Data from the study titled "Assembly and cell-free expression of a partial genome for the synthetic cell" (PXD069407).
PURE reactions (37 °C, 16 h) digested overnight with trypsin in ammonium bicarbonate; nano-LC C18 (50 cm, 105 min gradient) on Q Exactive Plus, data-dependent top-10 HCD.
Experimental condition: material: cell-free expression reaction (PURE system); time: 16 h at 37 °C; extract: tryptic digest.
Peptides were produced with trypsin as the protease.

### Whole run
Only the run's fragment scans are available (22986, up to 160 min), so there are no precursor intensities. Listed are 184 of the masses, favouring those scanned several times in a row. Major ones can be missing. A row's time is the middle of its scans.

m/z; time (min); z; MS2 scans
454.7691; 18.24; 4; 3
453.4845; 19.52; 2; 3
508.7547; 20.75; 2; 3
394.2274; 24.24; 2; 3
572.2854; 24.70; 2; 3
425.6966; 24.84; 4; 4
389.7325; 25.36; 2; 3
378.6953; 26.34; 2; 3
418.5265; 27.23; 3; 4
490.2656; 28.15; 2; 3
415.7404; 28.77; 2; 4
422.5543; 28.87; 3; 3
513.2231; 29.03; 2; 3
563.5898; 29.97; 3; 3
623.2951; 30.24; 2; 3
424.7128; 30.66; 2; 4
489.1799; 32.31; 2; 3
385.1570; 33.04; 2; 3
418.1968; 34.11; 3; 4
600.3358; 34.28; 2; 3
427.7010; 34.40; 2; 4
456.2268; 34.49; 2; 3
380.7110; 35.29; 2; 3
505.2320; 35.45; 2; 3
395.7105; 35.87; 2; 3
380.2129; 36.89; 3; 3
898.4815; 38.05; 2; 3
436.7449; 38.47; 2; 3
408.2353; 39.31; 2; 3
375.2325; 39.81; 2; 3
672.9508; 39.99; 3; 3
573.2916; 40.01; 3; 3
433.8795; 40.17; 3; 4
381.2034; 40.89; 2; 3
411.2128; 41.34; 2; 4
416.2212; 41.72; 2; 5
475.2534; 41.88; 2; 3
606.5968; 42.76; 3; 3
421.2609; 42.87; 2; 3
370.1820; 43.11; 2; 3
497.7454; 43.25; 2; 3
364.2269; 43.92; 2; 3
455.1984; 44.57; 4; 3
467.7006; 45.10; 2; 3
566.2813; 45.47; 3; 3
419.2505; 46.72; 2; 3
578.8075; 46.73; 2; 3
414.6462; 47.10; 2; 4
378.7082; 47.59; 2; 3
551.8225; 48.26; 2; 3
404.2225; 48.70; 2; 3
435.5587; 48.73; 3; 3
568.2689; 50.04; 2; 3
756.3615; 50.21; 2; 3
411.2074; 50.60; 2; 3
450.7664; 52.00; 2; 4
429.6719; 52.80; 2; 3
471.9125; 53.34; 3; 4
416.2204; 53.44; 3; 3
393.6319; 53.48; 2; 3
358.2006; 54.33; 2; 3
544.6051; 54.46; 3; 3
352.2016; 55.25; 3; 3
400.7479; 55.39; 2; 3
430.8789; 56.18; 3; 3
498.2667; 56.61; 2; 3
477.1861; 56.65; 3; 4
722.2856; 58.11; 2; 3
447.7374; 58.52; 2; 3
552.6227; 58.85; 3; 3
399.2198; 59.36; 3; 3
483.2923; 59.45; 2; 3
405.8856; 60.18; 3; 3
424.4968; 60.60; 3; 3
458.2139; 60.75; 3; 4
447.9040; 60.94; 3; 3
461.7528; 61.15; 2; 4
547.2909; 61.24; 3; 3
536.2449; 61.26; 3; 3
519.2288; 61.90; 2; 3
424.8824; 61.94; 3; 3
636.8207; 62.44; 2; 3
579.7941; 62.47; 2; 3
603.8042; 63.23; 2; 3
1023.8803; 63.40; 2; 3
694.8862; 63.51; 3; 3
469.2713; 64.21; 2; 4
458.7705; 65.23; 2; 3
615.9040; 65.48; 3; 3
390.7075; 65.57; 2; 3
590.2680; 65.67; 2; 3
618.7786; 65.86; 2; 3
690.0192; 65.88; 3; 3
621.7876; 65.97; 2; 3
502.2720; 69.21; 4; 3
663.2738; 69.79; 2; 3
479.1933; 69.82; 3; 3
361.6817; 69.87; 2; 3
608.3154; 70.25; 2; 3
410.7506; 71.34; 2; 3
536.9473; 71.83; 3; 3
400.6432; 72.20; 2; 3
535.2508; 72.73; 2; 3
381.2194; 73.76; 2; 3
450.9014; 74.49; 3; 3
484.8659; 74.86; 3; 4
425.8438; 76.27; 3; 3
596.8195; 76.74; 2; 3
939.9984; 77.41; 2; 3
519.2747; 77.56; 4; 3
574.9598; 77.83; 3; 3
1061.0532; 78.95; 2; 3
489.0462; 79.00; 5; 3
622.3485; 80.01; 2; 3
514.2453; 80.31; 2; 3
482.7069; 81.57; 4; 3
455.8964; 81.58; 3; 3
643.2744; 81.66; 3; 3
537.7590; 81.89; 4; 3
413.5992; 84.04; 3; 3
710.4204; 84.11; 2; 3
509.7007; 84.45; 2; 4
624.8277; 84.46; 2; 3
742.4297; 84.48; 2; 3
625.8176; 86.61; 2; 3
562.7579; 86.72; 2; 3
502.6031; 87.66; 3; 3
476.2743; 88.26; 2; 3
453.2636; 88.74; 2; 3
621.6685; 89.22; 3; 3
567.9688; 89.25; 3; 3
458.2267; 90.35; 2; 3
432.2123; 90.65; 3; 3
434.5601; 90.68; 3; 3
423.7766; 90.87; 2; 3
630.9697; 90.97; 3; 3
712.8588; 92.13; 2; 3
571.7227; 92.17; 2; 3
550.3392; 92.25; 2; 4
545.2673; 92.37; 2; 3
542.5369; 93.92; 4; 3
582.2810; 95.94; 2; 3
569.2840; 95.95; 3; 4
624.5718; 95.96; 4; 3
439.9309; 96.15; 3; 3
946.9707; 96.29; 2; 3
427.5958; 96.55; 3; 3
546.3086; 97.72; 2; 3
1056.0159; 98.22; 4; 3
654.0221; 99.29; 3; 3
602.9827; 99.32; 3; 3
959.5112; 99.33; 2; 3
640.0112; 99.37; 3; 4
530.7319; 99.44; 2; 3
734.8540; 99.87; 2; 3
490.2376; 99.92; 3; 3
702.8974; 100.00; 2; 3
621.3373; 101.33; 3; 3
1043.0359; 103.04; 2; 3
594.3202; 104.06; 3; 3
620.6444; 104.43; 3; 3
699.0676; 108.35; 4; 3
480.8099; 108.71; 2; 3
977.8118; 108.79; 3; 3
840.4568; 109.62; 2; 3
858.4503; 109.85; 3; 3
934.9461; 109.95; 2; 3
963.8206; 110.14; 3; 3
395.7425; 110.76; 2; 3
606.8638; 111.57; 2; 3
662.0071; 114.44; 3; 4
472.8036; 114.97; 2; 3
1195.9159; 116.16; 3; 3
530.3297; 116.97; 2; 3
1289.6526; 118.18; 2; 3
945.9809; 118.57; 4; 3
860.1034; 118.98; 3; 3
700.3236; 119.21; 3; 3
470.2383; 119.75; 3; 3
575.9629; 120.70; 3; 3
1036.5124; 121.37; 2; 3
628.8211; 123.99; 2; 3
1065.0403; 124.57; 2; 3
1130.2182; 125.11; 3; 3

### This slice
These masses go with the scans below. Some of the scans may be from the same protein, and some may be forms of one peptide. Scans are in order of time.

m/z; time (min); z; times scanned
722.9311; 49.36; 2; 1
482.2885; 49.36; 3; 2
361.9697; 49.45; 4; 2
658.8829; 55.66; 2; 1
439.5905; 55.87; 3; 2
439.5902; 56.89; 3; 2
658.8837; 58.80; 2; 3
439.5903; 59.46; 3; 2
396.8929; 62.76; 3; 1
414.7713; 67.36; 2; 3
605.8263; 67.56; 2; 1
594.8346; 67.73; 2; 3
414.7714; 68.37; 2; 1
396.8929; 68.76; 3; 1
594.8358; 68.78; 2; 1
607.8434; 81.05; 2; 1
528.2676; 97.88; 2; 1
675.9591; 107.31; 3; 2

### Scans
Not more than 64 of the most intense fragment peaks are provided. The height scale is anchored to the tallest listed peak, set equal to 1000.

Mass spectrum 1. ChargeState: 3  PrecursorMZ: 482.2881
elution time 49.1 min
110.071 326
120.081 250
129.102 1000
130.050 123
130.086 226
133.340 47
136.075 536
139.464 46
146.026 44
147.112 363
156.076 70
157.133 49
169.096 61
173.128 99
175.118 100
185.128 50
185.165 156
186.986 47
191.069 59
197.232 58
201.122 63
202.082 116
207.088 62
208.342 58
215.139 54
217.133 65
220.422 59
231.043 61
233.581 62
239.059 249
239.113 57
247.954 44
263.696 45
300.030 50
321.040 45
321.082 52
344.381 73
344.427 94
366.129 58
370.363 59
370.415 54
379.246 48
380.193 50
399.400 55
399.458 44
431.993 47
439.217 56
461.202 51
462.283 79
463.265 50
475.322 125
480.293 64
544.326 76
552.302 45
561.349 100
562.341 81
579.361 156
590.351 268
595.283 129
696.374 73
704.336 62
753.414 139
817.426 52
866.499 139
Annotated peaks:
147.112,y1 +K
475.322,y4 +SLK
590.351,y5 +D
753.414,y6 +Y
866.499,y7 +I
379.246,b3 +KIH
480.293,b4 +T
579.361,b5 +V
129.102,y1-H2O
130.086,y1-NH3
462.283,b4-H2O
463.265,b4-NH3
561.349,b5-H2O
366.129,internal YDS
110.071,H immonium
136.075,Y immonium
Match: KIHTVIYDSLKK
Posterior probability: 0.99

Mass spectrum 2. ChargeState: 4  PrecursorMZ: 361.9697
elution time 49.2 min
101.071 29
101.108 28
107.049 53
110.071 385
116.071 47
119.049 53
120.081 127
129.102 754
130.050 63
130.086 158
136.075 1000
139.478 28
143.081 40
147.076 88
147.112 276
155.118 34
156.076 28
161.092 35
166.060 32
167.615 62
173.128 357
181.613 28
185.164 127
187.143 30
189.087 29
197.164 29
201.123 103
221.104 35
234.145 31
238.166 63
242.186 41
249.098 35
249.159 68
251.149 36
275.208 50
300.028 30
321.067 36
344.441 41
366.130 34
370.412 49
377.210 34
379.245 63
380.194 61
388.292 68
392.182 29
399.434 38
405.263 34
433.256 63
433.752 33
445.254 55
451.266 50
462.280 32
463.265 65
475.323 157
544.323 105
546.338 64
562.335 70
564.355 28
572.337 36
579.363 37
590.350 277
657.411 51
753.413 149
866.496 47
Same neutral mass as scan 1, in a different charge state and at about the same time. Recurring here: scan 1's b3, b5, y1, y4, y5, y6 and y7.
Annotated peaks:
147.112,y1 +K
275.208,y2 +K
388.292,y3 +L
475.323,y4 +S
238.166,y4^2+
590.350,y5 +D
753.413,y6 +Y
377.210,y6^2+
866.496,y7 +I
433.752,y7^2+
242.186,b2 +KI
379.245,b3 +H
579.363,b5 +TV
129.102,y1-H2O
130.086,y1-NH3
572.337,y5-H2O
181.613,b3-NH3^2+
462.280,b4-H2O
463.265,b4-NH3
562.335,b5-NH3
101.108,a1
173.128,internal TV-CO
201.123,internal TV
251.149,internal IH
366.130,internal YDS
392.182,internal IYD
451.266,internal IHTV
110.071,H immonium
136.075,Y immonium
Match: KIHTVIYDSLKK
Posterior probability: 0.99

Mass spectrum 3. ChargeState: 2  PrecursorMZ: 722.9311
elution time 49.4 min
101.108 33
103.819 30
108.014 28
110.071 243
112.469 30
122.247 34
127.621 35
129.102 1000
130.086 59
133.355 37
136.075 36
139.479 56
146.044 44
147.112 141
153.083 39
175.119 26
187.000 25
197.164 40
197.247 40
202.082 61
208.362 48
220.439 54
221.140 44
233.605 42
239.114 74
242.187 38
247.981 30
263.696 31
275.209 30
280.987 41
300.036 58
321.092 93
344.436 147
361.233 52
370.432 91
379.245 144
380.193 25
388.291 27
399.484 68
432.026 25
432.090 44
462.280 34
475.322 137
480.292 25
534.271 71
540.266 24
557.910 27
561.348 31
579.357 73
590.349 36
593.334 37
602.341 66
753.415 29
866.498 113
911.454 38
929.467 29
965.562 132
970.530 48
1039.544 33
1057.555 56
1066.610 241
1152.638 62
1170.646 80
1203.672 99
The same neutral mass as scan 2, at another charge and at about the same time. The peaks in common include scan 2's b5, y1, y2, y3, y4, y5, y6 and y7.
Annotated peaks:
147.112,y1 +K
275.209,y2 +K
388.291,y3 +L
475.322,y4 +S
590.349,y5 +D
753.415,y6 +Y
866.498,y7 +I
965.562,y8 +V
1066.610,y9 +T
1203.672,y10 +H
602.341,y10^2+
242.187,b2 +KI
379.245,b3 +H
480.292,b4 +T
579.357,b5 +V
970.530,b8 +IYD
1057.555,b9 +S
1170.646,b10 +L
129.102,y1-H2O
130.086,y1-NH3
593.334,y10-H2O^2+
361.233,b3-H2O
462.280,b4-H2O
561.348,b5-H2O
1039.544,b9-H2O
1152.638,b10-H2O
101.108,a1
239.114,internal HT
110.071,H immonium
136.075,Y immonium
Match: KIHTVIYDSLKK
Posterior probability: 0.99

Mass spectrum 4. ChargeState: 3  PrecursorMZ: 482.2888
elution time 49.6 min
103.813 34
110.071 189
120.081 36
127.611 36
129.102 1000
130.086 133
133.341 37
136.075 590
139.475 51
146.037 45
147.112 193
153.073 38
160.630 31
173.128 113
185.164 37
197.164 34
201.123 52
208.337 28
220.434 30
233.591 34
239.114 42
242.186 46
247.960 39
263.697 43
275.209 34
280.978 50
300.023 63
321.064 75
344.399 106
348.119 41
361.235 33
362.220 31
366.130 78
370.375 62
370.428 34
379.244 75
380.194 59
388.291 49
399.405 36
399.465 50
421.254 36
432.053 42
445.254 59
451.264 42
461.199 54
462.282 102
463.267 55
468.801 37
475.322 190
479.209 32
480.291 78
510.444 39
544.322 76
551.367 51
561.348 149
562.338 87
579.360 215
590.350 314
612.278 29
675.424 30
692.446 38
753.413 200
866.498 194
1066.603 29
The same precursor as scan 1. The peaks in common include that scan's b3, b4, b5, y1, y4, y5, y6 and y7.
Annotated peaks:
147.112,y1 +K
275.209,y2 +K
388.291,y3 +L
475.322,y4 +S
590.350,y5 +D
753.413,y6 +Y
866.498,y7 +I
1066.603,y9 +TV
242.186,b2 +KI
379.244,b3 +H
480.291,b4 +T
579.360,b5 +V
692.446,b6 +I
129.102,y1-H2O
130.086,y1-NH3
361.235,b3-H2O
362.220,b3-NH3
462.282,b4-H2O
463.267,b4-NH3
561.348,b5-H2O
562.338,b5-NH3
675.424,b6-NH3
551.367,a5
173.128,internal TV-CO
201.123,internal TV
239.114,internal HT
348.119,internal YDS-H2O
366.130,internal YDS
451.264,internal IHTV
479.209,internal IYDS
110.071,H immonium
136.075,Y immonium
Match: KIHTVIYDSLKK
Posterior probability: 0.99

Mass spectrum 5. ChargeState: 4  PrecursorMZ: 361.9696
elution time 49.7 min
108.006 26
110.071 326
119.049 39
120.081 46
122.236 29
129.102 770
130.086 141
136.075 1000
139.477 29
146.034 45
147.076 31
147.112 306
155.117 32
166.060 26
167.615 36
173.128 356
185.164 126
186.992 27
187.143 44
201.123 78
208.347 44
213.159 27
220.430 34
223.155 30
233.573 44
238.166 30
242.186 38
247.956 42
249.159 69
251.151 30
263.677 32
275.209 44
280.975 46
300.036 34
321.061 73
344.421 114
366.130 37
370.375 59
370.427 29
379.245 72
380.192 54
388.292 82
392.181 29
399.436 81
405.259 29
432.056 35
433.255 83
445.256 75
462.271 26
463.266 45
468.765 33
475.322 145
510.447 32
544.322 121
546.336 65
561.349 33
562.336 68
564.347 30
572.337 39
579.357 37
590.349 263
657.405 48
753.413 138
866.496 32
The same precursor as scan 2. The peaks in common include scan 2's y1, y2, y3, y4, y4^2+, y5, y6 and y7.
Annotated peaks:
147.112,y1 +K
275.209,y2 +K
388.292,y3 +L
475.322,y4 +S
238.166,y4^2+
590.349,y5 +D
753.413,y6 +Y
866.496,y7 +I
242.186,b2 +KI
379.245,b3 +H
579.357,b5 +TV
129.102,y1-H2O
130.086,y1-NH3
572.337,y5-H2O
463.266,b4-NH3
561.349,b5-H2O
562.336,b5-NH3
173.128,internal TV-CO
185.164,internal VI-CO
201.123,internal TV
213.159,internal VI
223.155,internal IH-CO
251.151,internal IH
366.130,internal YDS
392.181,internal IYD
110.071,H immonium
136.075,Y immonium
Match: KIHTVIYDSLKK
Posterior probability: 0.99

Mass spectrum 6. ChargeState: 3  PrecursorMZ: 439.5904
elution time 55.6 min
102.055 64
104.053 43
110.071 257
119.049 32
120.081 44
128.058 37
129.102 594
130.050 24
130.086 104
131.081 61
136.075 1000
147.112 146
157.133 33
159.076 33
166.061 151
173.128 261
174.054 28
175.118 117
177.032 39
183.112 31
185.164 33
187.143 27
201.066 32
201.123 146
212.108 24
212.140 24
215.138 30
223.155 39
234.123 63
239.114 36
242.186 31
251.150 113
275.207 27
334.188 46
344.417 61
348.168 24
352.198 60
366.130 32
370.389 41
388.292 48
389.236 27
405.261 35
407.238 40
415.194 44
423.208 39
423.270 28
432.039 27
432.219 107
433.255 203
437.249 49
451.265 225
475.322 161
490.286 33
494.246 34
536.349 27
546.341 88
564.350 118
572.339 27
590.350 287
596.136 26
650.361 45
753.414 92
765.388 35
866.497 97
Relative to scan 1, the neutral mass is about 128.09 Da lighter. Shared peaks include scan 1's y1, y4, y5, y6 and y7. Shifted by that mass: scan 1's b3 to 251.150 (b2 here), b4 to 352.198 (b3 here), b5 to 451.265 (b4 here).
Annotated peaks:
147.112,y1 +K
275.207,y2 +K
388.292,y3 +L
475.322,y4 +S
590.350,y5 +D
753.414,y6 +Y
866.497,y7 +I
251.150,b2 +IH
352.198,b3 +T
451.265,b4 +V
564.350,b5 +I
129.102,y1-H2O
130.086,y1-NH3
572.339,y5-H2O
334.188,b3-H2O
433.255,b4-H2O
546.341,b5-H2O
223.155,a2
423.270,a4
173.128,internal TV-CO
183.112,internal TV-H2O
201.123,internal TV
239.114,internal HT
242.186,internal LK
366.130,internal YDS
110.071,H immonium
136.075,Y immonium
Match: IHTVIYDSLKK
Posterior probability: 0.99

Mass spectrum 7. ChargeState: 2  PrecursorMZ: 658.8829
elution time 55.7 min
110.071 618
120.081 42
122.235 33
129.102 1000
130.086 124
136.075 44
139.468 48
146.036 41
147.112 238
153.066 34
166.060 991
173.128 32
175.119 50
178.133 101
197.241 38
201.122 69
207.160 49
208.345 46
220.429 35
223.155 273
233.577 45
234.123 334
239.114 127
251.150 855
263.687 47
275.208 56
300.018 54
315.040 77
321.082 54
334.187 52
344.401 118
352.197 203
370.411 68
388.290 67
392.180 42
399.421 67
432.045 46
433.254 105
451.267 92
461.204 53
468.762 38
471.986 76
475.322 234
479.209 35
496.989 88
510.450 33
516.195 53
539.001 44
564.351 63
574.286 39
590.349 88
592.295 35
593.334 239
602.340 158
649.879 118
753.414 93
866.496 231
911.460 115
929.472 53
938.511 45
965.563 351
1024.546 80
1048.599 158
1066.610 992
Same neutral mass as scan 6, at another charge and at about the same time. Recurring here: scan 6's b5, y1, y2, y3, y4, y5, y6 and y7.
Annotated peaks:
147.112,y1 +K
275.208,y2 +K
388.290,y3 +L
475.322,y4 +S
590.349,y5 +D
753.414,y6 +Y
866.496,y7 +I
965.563,y8 +V
1066.610,y9 +T
602.340,y10^2+ +H
251.150,b2 +IH
352.197,b3 +T
451.267,b4 +V
564.351,b5 +I
929.472,b8 +YDS
129.102,y1-H2O
130.086,y1-NH3
1048.599,y9-H2O
593.334,y10-H2O^2+
334.187,b3-H2O
433.254,b4-H2O
911.460,b8-H2O
1024.546,b9-H2O
223.155,a2
649.879,p-H2O^2+
173.128,internal TV-CO
201.122,internal TV
239.114,internal HT
392.180,internal IYD
479.209,internal IYDS
110.071,H immonium
136.075,Y immonium
Match: IHTVIYDSLKK
Posterior probability: 0.99

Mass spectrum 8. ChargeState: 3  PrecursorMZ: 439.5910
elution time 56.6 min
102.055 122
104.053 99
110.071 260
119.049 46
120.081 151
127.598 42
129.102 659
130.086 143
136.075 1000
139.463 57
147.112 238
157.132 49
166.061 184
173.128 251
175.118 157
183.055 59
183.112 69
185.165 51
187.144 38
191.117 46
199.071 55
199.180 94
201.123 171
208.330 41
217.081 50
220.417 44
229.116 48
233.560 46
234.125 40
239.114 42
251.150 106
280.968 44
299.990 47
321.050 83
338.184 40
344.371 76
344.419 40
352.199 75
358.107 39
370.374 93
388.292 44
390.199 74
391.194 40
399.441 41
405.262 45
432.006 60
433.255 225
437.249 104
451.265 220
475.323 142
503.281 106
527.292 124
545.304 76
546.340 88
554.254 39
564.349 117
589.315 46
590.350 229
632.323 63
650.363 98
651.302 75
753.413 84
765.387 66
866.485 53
The same neutral mass as scan 7, in a different charge state. Shared peaks include scan 7's b3, b4, b5, y1, y3, y4, y5 and y6.
Annotated peaks:
147.112,y1 +K
388.292,y3 +LK
475.323,y4 +S
590.350,y5 +D
753.413,y6 +Y
251.150,b2 +IH
352.199,b3 +T
451.265,b4 +V
564.349,b5 +I
129.102,y1-H2O
130.086,y1-NH3
433.255,b4-H2O
546.340,b5-H2O
173.128,internal TV-CO
183.112,internal TV-H2O
201.123,internal TV
239.114,internal HT
338.184,internal HTV
110.071,H immonium
136.075,Y immonium
Match: IHTVIYDSLKK
Posterior probability: 0.99

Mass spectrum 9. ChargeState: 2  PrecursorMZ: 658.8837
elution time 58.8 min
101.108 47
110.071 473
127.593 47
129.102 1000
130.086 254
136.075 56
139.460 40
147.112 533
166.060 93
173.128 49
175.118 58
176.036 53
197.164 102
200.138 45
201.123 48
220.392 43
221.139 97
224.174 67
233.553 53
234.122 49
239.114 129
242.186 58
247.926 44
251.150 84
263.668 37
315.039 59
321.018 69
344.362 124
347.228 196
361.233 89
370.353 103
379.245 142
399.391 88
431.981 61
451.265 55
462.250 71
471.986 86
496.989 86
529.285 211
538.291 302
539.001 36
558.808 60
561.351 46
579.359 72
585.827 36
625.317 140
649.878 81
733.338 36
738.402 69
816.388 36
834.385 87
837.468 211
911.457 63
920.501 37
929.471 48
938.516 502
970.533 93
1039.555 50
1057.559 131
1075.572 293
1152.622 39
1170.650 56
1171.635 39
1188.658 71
Against scan 1, this peptide measures about 128.09 Da lighter. The peaks in common include scan 1's b3, b5 and y1. Moved by the same mass: scan 1's y4 to 347.228 (y3 here), y5 to 462.250 (y4 here), y6 to 625.317 (y5 here), y7 to 738.402 (y6 here).
Annotated peaks:
147.112,y1 +K
347.228,y3 +SL
462.250,y4 +D
625.317,y5 +Y
738.402,y6 +I
837.468,y7 +V
938.516,y8 +T
1075.572,y9 +H
538.291,y9^2+
1188.658,y10 +I
242.186,b2 +KI
379.245,b3 +H
579.359,b5 +TV
970.533,b8 +IYD
1057.559,b9 +S
529.285,b9^2+
1170.650,b10 +L
585.827,b10^2+
129.102,y1-H2O
130.086,y1-NH3
920.501,y8-H2O
1171.635,y10-NH3
224.174,b2-H2O
361.233,b3-H2O
561.351,b5-H2O
1039.555,b9-H2O
101.108,a1
649.878,p-H2O^2+
173.128,internal TV-CO
201.123,internal TV
239.114,internal HT
251.150,internal IH
451.265,internal IHTV
110.071,H immonium
136.075,Y immonium
Match: KIHTVIYDSLK
Posterior probability: 0.99

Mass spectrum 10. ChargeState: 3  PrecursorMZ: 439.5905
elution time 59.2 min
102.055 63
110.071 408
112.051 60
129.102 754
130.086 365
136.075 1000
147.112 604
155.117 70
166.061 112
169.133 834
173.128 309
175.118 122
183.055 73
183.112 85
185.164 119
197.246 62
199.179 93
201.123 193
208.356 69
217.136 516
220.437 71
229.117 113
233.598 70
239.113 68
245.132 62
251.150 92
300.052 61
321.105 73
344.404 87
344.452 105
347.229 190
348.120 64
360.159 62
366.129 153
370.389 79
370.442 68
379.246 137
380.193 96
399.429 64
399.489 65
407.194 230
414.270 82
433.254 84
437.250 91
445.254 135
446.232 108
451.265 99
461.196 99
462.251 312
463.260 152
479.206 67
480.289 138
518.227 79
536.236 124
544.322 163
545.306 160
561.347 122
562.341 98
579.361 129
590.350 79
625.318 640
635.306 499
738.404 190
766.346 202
Same neutral mass as scan 9, in a different charge state and at about the same time. Recurring here: scan 9's b3, b5, y1, y3, y4, y5 and y6.
Annotated peaks:
147.112,y1 +K
347.229,y3 +SL
462.251,y4 +D
625.318,y5 +Y
738.404,y6 +I
379.246,b3 +KIH
480.289,b4 +T
579.361,b5 +V
129.102,y1-H2O
130.086,y1-NH3
463.260,b4-NH3
561.347,b5-H2O
562.341,b5-NH3
348.120,internal YDS-H2O
366.129,internal YDS
451.265,internal IHTV
110.071,H immonium
136.075,Y immonium
Match: KIHTVIYDSLK
Posterior probability: 0.99

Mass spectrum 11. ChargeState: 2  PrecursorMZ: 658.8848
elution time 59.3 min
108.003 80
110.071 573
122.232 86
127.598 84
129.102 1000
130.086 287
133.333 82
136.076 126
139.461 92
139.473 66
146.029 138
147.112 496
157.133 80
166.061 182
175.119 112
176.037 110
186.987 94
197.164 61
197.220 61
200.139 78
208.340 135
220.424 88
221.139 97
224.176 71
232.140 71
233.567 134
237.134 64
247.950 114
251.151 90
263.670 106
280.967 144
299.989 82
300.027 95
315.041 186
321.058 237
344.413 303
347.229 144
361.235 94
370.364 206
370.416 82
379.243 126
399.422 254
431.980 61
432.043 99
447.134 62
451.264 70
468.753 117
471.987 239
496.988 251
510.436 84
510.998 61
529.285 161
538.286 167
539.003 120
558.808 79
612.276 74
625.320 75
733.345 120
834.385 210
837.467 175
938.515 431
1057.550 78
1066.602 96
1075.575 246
Same precursor as scan 9. The peaks in common include scan 9's b9^2+, y1, y3, y5, y7, y8, y9 and y9^2+.
Annotated peaks:
147.112,y1 +K
347.229,y3 +SL
625.320,y5 +YD
837.467,y7 +VI
938.515,y8 +T
1075.575,y9 +H
538.286,y9^2+
379.243,b3 +KIH
529.285,b9^2+
129.102,y1-H2O
130.086,y1-NH3
224.176,b2-H2O
361.235,b3-H2O
451.264,internal IHTV
110.071,H immonium
136.076,Y immonium
Match: KIHTVIYDSLK
Posterior probability: 0.99

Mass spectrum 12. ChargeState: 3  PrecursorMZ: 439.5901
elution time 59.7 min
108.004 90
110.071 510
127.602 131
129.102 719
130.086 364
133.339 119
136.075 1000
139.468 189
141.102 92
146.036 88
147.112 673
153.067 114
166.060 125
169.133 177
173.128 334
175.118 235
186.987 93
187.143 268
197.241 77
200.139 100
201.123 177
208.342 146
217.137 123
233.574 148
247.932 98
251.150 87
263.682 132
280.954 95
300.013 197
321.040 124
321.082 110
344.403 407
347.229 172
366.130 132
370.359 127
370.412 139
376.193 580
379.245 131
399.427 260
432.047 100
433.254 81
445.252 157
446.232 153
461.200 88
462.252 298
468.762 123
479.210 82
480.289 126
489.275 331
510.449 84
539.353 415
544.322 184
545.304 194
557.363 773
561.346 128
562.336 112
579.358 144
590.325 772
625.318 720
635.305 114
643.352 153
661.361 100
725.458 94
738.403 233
The same precursor as scan 10. The peaks in common include that scan's b3, b4, b5, y1, y3, y4, y5 and y6.
Annotated peaks:
147.112,y1 +K
347.229,y3 +SL
462.252,y4 +D
625.318,y5 +Y
738.403,y6 +I
379.245,b3 +KIH
480.289,b4 +T
579.358,b5 +V
129.102,y1-H2O
130.086,y1-NH3
561.346,b5-H2O
562.336,b5-NH3
366.130,internal YDS
479.210,internal IYDS
110.071,H immonium
136.075,Y immonium
Match: KIHTVIYDSLK
Posterior probability: 0.99

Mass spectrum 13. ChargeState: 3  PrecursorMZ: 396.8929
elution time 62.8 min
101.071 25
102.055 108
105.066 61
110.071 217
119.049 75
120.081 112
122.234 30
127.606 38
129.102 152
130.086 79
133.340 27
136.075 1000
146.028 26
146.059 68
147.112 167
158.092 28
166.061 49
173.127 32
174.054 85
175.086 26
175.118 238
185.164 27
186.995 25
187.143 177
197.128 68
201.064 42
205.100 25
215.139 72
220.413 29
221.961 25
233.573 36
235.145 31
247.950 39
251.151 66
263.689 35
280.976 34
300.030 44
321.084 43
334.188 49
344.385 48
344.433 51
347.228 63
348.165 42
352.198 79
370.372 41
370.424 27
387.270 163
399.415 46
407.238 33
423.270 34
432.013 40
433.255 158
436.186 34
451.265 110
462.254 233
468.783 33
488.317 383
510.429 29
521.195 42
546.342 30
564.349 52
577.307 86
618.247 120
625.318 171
Compared with scan 12, the neutral mass is about 128.09 Da lighter. Recurring here: scan 12's y1, y3, y4 and y5. Moved by the same mass: scan 12's b3 to 251.151 (b2 here), b4 to 352.198 (b3 here), b5 to 451.265 (b4 here).
Annotated peaks:
147.112,y1 +K
347.228,y3 +SL
462.254,y4 +D
625.318,y5 +Y
251.151,b2 +IH
352.198,b3 +T
451.265,b4 +V
564.349,b5 +I
129.102,y1-H2O
130.086,y1-NH3
334.188,b3-H2O
433.255,b4-H2O
546.342,b5-H2O
423.270,a4
110.071,H immonium
136.075,Y immonium
Match: IHTVIYDSLK
Posterior probability: 0.99

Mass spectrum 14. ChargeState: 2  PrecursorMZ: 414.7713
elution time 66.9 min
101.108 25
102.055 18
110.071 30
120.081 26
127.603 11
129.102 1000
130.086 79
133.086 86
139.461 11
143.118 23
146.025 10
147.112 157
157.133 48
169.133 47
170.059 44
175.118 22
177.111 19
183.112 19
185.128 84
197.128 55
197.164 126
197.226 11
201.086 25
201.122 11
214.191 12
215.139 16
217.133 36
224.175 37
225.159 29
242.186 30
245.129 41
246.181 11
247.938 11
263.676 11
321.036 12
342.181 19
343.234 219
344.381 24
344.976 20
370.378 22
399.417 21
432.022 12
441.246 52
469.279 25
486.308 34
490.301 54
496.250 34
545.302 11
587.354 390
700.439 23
Annotated peaks:
147.112,y1 +K
246.181,y2 +V
343.234,y3 +P
490.301,y4 +F
587.354,y5 +P
700.439,y6 +L
242.186,b2 +KL
486.308,b4 +PF
129.102,y1-H2O
130.086,y1-NH3
224.175,b2-H2O
225.159,b2-NH3
469.279,b4-NH3
101.108,a1
214.191,a2
342.181,internal PFP
441.246,internal PFPV
120.081,F immonium
Match: KLPFPVK
Posterior probability: 0.99

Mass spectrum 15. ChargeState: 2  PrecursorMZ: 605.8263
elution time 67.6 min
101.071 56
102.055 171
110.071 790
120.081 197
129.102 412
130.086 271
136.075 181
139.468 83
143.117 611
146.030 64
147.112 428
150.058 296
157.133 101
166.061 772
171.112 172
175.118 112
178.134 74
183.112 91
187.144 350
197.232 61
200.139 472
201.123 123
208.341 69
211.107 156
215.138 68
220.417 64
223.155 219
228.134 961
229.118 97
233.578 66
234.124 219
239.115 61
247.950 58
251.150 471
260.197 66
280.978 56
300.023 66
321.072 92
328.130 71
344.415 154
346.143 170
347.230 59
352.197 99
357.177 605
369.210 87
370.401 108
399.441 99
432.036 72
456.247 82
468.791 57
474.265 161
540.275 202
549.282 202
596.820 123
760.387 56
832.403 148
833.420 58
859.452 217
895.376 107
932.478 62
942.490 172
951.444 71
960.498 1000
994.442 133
Against scan 13, the neutral mass is about 21.98 Da heavier. Recurring here: that scan's b2, b3, y1 and y3.
Annotated peaks:
147.112,y1 +K
260.197,y2 +L
347.230,y3 +S
760.387,y6 +IYD(na)
859.452,y7 +V
960.498,y8 +T
549.282,y9^2+ +H
251.150,b2 +IH
352.197,b3 +T
951.444,b8
129.102,y1-H2O
130.086,y1-NH3
942.490,y8-H2O
540.275,y9-H2O^2+
223.155,a2
596.820,p-H2O^2+
110.071,H immonium
136.075,Y immonium
Match: IHTVIYDSLK, carrying a sodium ion in place of a proton (+21.982 Da) at an undetermined site
Posterior probability: 0.90

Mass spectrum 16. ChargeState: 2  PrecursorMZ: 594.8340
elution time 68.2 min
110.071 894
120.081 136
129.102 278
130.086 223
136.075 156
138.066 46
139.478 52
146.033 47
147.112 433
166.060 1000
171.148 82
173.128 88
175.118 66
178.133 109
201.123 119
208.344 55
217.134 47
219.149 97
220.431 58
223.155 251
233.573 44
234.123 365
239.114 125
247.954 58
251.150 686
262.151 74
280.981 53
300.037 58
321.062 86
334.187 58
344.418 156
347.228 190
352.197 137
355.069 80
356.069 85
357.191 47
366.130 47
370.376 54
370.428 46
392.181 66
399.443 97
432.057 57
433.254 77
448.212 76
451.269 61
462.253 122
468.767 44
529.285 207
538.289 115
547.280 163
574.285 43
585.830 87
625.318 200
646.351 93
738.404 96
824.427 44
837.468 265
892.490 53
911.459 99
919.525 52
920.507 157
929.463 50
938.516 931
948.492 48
Same neutral mass as scan 13, at another charge, but 5 min later. Recurring here: scan 13's b2, b3, b4, y1, y3, y4 and y5.
Annotated peaks:
147.112,y1 +K
347.228,y3 +SL
462.253,y4 +D
625.318,y5 +Y
738.404,y6 +I
837.468,y7 +V
938.516,y8 +T
538.289,y9^2+ +H
251.150,b2 +IH
352.197,b3 +T
451.269,b4 +V
929.463,b8
129.102,y1-H2O
130.086,y1-NH3
920.507,y8-H2O
529.285,y9-H2O^2+
334.187,b3-H2O
433.254,b4-H2O
824.427,b7-H2O
911.459,b8-H2O
223.155,a2
585.830,p-H2O^2+
173.128,internal TV-CO
201.123,internal TV
239.114,internal HT
366.130,internal YDS
392.181,internal IYD
110.071,H immonium
136.075,Y immonium
Match: IHTVIYDSLK
Posterior probability: 0.99

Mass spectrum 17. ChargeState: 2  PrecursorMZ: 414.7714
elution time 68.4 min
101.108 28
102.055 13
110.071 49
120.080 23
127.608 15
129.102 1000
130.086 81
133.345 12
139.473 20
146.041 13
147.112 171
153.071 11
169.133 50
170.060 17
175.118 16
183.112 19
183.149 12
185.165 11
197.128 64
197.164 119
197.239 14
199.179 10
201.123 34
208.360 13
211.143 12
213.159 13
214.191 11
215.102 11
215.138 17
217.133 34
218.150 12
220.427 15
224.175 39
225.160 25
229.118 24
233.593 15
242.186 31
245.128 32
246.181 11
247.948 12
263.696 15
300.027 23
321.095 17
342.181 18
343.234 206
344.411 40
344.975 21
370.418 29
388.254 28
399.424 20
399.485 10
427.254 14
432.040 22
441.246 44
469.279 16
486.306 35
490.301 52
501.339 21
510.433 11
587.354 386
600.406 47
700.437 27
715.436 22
Same precursor as scan 14, but 2 min later. Shared peaks include that scan's b2, b4, y1, y2, y3, y4, y5 and y6.
Annotated peaks:
147.112,y1 +K
246.181,y2 +V
343.234,y3 +P
490.301,y4 +F
587.354,y5 +P
700.437,y6 +L
242.186,b2 +KL
486.306,b4 +PF
129.102,y1-H2O
130.086,y1-NH3
224.175,b2-H2O
225.160,b2-NH3
469.279,b4-NH3
101.108,a1
214.191,a2
342.181,internal PFP
441.246,internal PFPV
120.080,F immonium
Match: KLPFPVK
Posterior probability: 0.99

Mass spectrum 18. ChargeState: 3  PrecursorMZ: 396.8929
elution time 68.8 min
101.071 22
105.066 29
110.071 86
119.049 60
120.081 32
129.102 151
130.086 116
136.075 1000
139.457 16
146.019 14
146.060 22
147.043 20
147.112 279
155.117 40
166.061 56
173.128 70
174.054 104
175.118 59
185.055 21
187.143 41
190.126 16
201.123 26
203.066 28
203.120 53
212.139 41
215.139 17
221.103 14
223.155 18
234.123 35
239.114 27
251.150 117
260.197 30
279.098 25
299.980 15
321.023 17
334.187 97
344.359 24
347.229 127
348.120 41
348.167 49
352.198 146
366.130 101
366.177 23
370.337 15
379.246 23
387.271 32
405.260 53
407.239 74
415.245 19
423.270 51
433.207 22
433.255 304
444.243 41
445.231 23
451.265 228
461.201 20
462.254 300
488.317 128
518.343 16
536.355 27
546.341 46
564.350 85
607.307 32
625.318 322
The same precursor as scan 13, but 6 min later. The peaks in common include scan 13's b2, b3, b4, b5, y1, y3, y4 and y5.
Annotated peaks:
147.112,y1 +K
260.197,y2 +L
347.229,y3 +S
462.254,y4 +D
625.318,y5 +Y
251.150,b2 +IH
352.198,b3 +T
451.265,b4 +V
564.350,b5 +I
129.102,y1-H2O
130.086,y1-NH3
444.243,y4-H2O
445.231,y4-NH3
607.307,y5-H2O
334.187,b3-H2O
433.255,b4-H2O
546.341,b5-H2O
223.155,a2
423.270,a4
536.355,a5
173.128,internal TV-CO
185.055,internal DS-H2O
201.123,internal TV
203.066,internal DS
221.103,internal HT-H2O
239.114,internal HT
279.098,internal YD
348.120,internal YDS-H2O
366.130,internal YDS
110.071,H immonium
136.075,Y immonium
Match: IHTVIYDSLK
Posterior probability: 0.99

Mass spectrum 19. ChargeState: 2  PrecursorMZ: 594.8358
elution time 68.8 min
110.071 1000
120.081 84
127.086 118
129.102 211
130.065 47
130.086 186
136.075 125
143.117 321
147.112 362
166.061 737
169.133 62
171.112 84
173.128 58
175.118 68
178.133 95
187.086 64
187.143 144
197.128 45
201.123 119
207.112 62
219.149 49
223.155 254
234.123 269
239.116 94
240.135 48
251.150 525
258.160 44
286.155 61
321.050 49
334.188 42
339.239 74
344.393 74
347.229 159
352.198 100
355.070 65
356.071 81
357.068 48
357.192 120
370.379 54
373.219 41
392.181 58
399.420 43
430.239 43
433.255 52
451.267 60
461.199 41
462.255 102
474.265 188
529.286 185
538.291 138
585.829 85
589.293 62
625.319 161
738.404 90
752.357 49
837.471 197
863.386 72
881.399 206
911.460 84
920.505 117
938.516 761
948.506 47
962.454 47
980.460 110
Same neutral mass as scan 13, at another charge, but 6 min later. The peaks in common include that scan's b2, b3, b4, y1, y3, y4 and y5.
Annotated peaks:
147.112,y1 +K
347.229,y3 +SL
462.255,y4 +D
625.319,y5 +Y
738.404,y6 +I
837.471,y7 +V
938.516,y8 +T
538.291,y9^2+ +H
251.150,b2 +IH
352.198,b3 +T
451.267,b4 +V
129.102,y1-H2O
130.086,y1-NH3
920.505,y8-H2O
529.286,y9-H2O^2+
334.188,b3-H2O
433.255,b4-H2O
911.460,b8-H2O
223.155,a2
585.829,p-H2O^2+
173.128,internal TV-CO
201.123,internal TV
239.116,internal HT
392.181,internal IYD
110.071,H immonium
136.075,Y immonium
Match: IHTVIYDSLK
Posterior probability: 0.99

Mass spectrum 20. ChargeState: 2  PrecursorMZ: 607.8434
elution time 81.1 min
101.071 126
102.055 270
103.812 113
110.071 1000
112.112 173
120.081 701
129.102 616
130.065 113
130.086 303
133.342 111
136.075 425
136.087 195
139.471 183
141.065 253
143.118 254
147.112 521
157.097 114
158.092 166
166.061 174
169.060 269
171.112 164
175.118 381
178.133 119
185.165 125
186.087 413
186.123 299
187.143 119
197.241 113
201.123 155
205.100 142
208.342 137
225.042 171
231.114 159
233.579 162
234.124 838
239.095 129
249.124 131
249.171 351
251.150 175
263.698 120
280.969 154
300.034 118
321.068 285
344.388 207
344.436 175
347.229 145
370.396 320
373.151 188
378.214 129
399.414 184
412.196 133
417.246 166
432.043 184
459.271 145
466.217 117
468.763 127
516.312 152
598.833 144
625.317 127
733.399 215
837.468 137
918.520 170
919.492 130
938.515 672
Against scan 19, this peptide measures about 26.02 Da heavier. The peaks in common include that scan's y1, y3, y5, y7 and y8. Shifted by that mass: scan 19's b3 to 378.214.
Annotated peaks:
147.112,y1 +K
347.229,y3 +SL
625.317,y5 +YD
837.468,y7 +VI
938.515,y8 +T
378.214,b3 +(+26)-IHT
129.102,y1-H2O
130.086,y1-NH3
459.271,b4-H2O
112.112,a1
249.171,a2
598.833,p-H2O^2+
110.071,H immonium
136.075,Y immonium
Match: (+26)-IHTVIYDSLK
Posterior probability: 0.85
Lower-ranked matches: other - 0.15

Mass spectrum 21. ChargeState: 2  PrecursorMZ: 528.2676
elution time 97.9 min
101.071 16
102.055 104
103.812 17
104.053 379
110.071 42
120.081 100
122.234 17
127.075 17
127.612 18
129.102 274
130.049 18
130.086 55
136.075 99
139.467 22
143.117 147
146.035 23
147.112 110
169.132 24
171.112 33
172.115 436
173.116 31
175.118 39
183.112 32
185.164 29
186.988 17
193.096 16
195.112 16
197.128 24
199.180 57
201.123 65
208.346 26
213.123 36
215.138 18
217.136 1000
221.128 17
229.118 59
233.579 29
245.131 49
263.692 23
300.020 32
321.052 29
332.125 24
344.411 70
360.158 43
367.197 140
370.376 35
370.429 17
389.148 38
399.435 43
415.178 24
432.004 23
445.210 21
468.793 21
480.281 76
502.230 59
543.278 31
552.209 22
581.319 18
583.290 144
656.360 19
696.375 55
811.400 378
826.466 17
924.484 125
Annotated peaks:
147.112,y1 +K
367.197,y3 +GY
480.281,y4 +L
583.290,y5 +C
696.375,y6 +I
811.400,y7 +D
924.484,y8 +I
245.131,b2 +MI
360.158,b3 +D
129.102,y1-H2O
130.086,y1-NH3
217.136,a2
143.117,internal LG-CO
171.112,internal LG
201.123,internal ID-CO
229.118,internal ID
332.125,internal DIC
445.210,internal IDIC
104.053,M immonium
136.075,Y immonium
Match: MIDICLGYK
Posterior probability: 0.99

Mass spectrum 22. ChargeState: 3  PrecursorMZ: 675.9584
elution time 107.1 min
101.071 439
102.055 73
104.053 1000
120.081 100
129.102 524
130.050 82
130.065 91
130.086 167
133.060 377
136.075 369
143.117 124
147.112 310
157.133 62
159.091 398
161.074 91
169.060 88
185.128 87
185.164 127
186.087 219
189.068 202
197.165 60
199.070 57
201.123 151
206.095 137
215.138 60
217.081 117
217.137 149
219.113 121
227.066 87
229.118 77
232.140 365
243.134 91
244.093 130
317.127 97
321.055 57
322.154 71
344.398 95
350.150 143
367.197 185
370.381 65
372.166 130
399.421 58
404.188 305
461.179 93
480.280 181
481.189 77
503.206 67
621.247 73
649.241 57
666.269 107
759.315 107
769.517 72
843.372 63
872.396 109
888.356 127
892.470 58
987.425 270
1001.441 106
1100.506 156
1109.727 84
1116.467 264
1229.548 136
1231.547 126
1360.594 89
Compared with scan 21, the neutral mass is about 970.33 Da heavier. Shared peaks include scan 21's y1, y3 and y4.
Annotated peaks:
147.112,y1 +K
367.197,y3 +GY
480.280,y4 +L
888.356,y5 +C(gsh)
1001.441,y6 +I
1116.467,y7 +D
1229.548,y8 +I
1360.594,y9 +M
189.068,b2 +MG
317.127,b3 +Q
503.206,b4 +W
666.269,b5 +Y
129.102,y1-H2O
130.086,y1-NH3
649.241,b5-NH3
161.074,a2
372.166,internal GQW
481.189,internal WYM
101.071,Q immonium
104.053,M immonium
136.075,Y immonium
159.091,W immonium
Match: MGQWYMIDIC(gsh)LGYK
Posterior probability: 0.90

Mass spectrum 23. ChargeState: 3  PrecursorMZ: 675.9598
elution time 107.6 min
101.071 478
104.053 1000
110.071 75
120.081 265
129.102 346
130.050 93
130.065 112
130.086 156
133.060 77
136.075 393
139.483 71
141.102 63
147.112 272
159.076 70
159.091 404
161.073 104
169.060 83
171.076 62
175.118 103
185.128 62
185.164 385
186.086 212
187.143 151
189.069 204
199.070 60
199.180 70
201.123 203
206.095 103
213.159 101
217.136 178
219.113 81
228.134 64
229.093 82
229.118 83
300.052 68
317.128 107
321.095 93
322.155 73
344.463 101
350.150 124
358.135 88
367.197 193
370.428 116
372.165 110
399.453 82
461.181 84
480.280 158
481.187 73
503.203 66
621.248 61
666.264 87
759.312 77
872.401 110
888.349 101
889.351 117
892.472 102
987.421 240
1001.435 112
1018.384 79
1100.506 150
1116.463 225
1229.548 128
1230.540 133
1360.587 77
The same precursor as scan 22. Recurring here: that scan's y1, y3, y4, y5, y6, y7, y8 and y9.
Annotated peaks:
147.112,y1 +K
367.197,y3 +GY
480.280,y4 +L
888.349,y5 +C(gsh)
1001.435,y6 +I
1116.463,y7 +D
1229.548,y8 +I
1360.587,y9 +M
189.069,b2 +MG
317.128,b3 +Q
503.203,b4 +W
666.264,b5 +Y
129.102,y1-H2O
130.086,y1-NH3
161.073,a2
372.165,internal GQW
481.187,internal WYM
101.071,Q immonium
104.053,M immonium
136.075,Y immonium
159.091,W immonium
Match: MGQWYMIDIC(gsh)LGYK
Posterior probability: 0.90

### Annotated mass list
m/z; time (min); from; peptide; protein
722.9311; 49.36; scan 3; KIHTVIYDSLKK; DNA polymerase (P03680)
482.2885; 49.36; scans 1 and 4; KIHTVIYDSLKK; DNA polymerase (P03680)
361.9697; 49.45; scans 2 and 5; KIHTVIYDSLKK; DNA polymerase (P03680)
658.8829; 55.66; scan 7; IHTVIYDSLKK; DNA polymerase (P03680)
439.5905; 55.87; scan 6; IHTVIYDSLKK; DNA polymerase (P03680)
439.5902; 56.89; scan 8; IHTVIYDSLKK; DNA polymerase (P03680)
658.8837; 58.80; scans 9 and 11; KIHTVIYDSLK; DNA polymerase (P03680)
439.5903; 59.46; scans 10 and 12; KIHTVIYDSLK; DNA polymerase (P03680)
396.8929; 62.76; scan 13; IHTVIYDSLK; DNA polymerase (P03680)
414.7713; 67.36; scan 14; KLPFPVK; DNA polymerase (P03680)
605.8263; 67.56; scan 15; IHTVIYDSLK, carrying a sodium ion in place of a proton (+21.982 Da) at an undetermined site; DNA polymerase (P03680)
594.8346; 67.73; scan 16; IHTVIYDSLK; DNA polymerase (P03680)
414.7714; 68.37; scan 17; KLPFPVK; DNA polymerase (P03680)
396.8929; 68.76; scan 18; IHTVIYDSLK; DNA polymerase (P03680)
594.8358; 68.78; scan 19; IHTVIYDSLK; DNA polymerase (P03680)
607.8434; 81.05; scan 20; (+26)-IHTVIYDSLK; DNA polymerase (P03680)
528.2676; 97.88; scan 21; MIDICLGYK; DNA polymerase (P03680)
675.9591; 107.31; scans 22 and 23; MGQWYMIDIC(gsh)LGYK; DNA polymerase (P03680)

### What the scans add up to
- Scans 1, 2, 3, 4, 5, 6, 7, 8, 9, 10, 11, 12, 13, 14, 15, 16, 17, 18, 19, 20, 21, 22 and 23: 7 peptides of DNA polymerase (2, P03680, Bacillus phage phi29). These scans cover residues 97-110 and 114-131 of its 575 residues.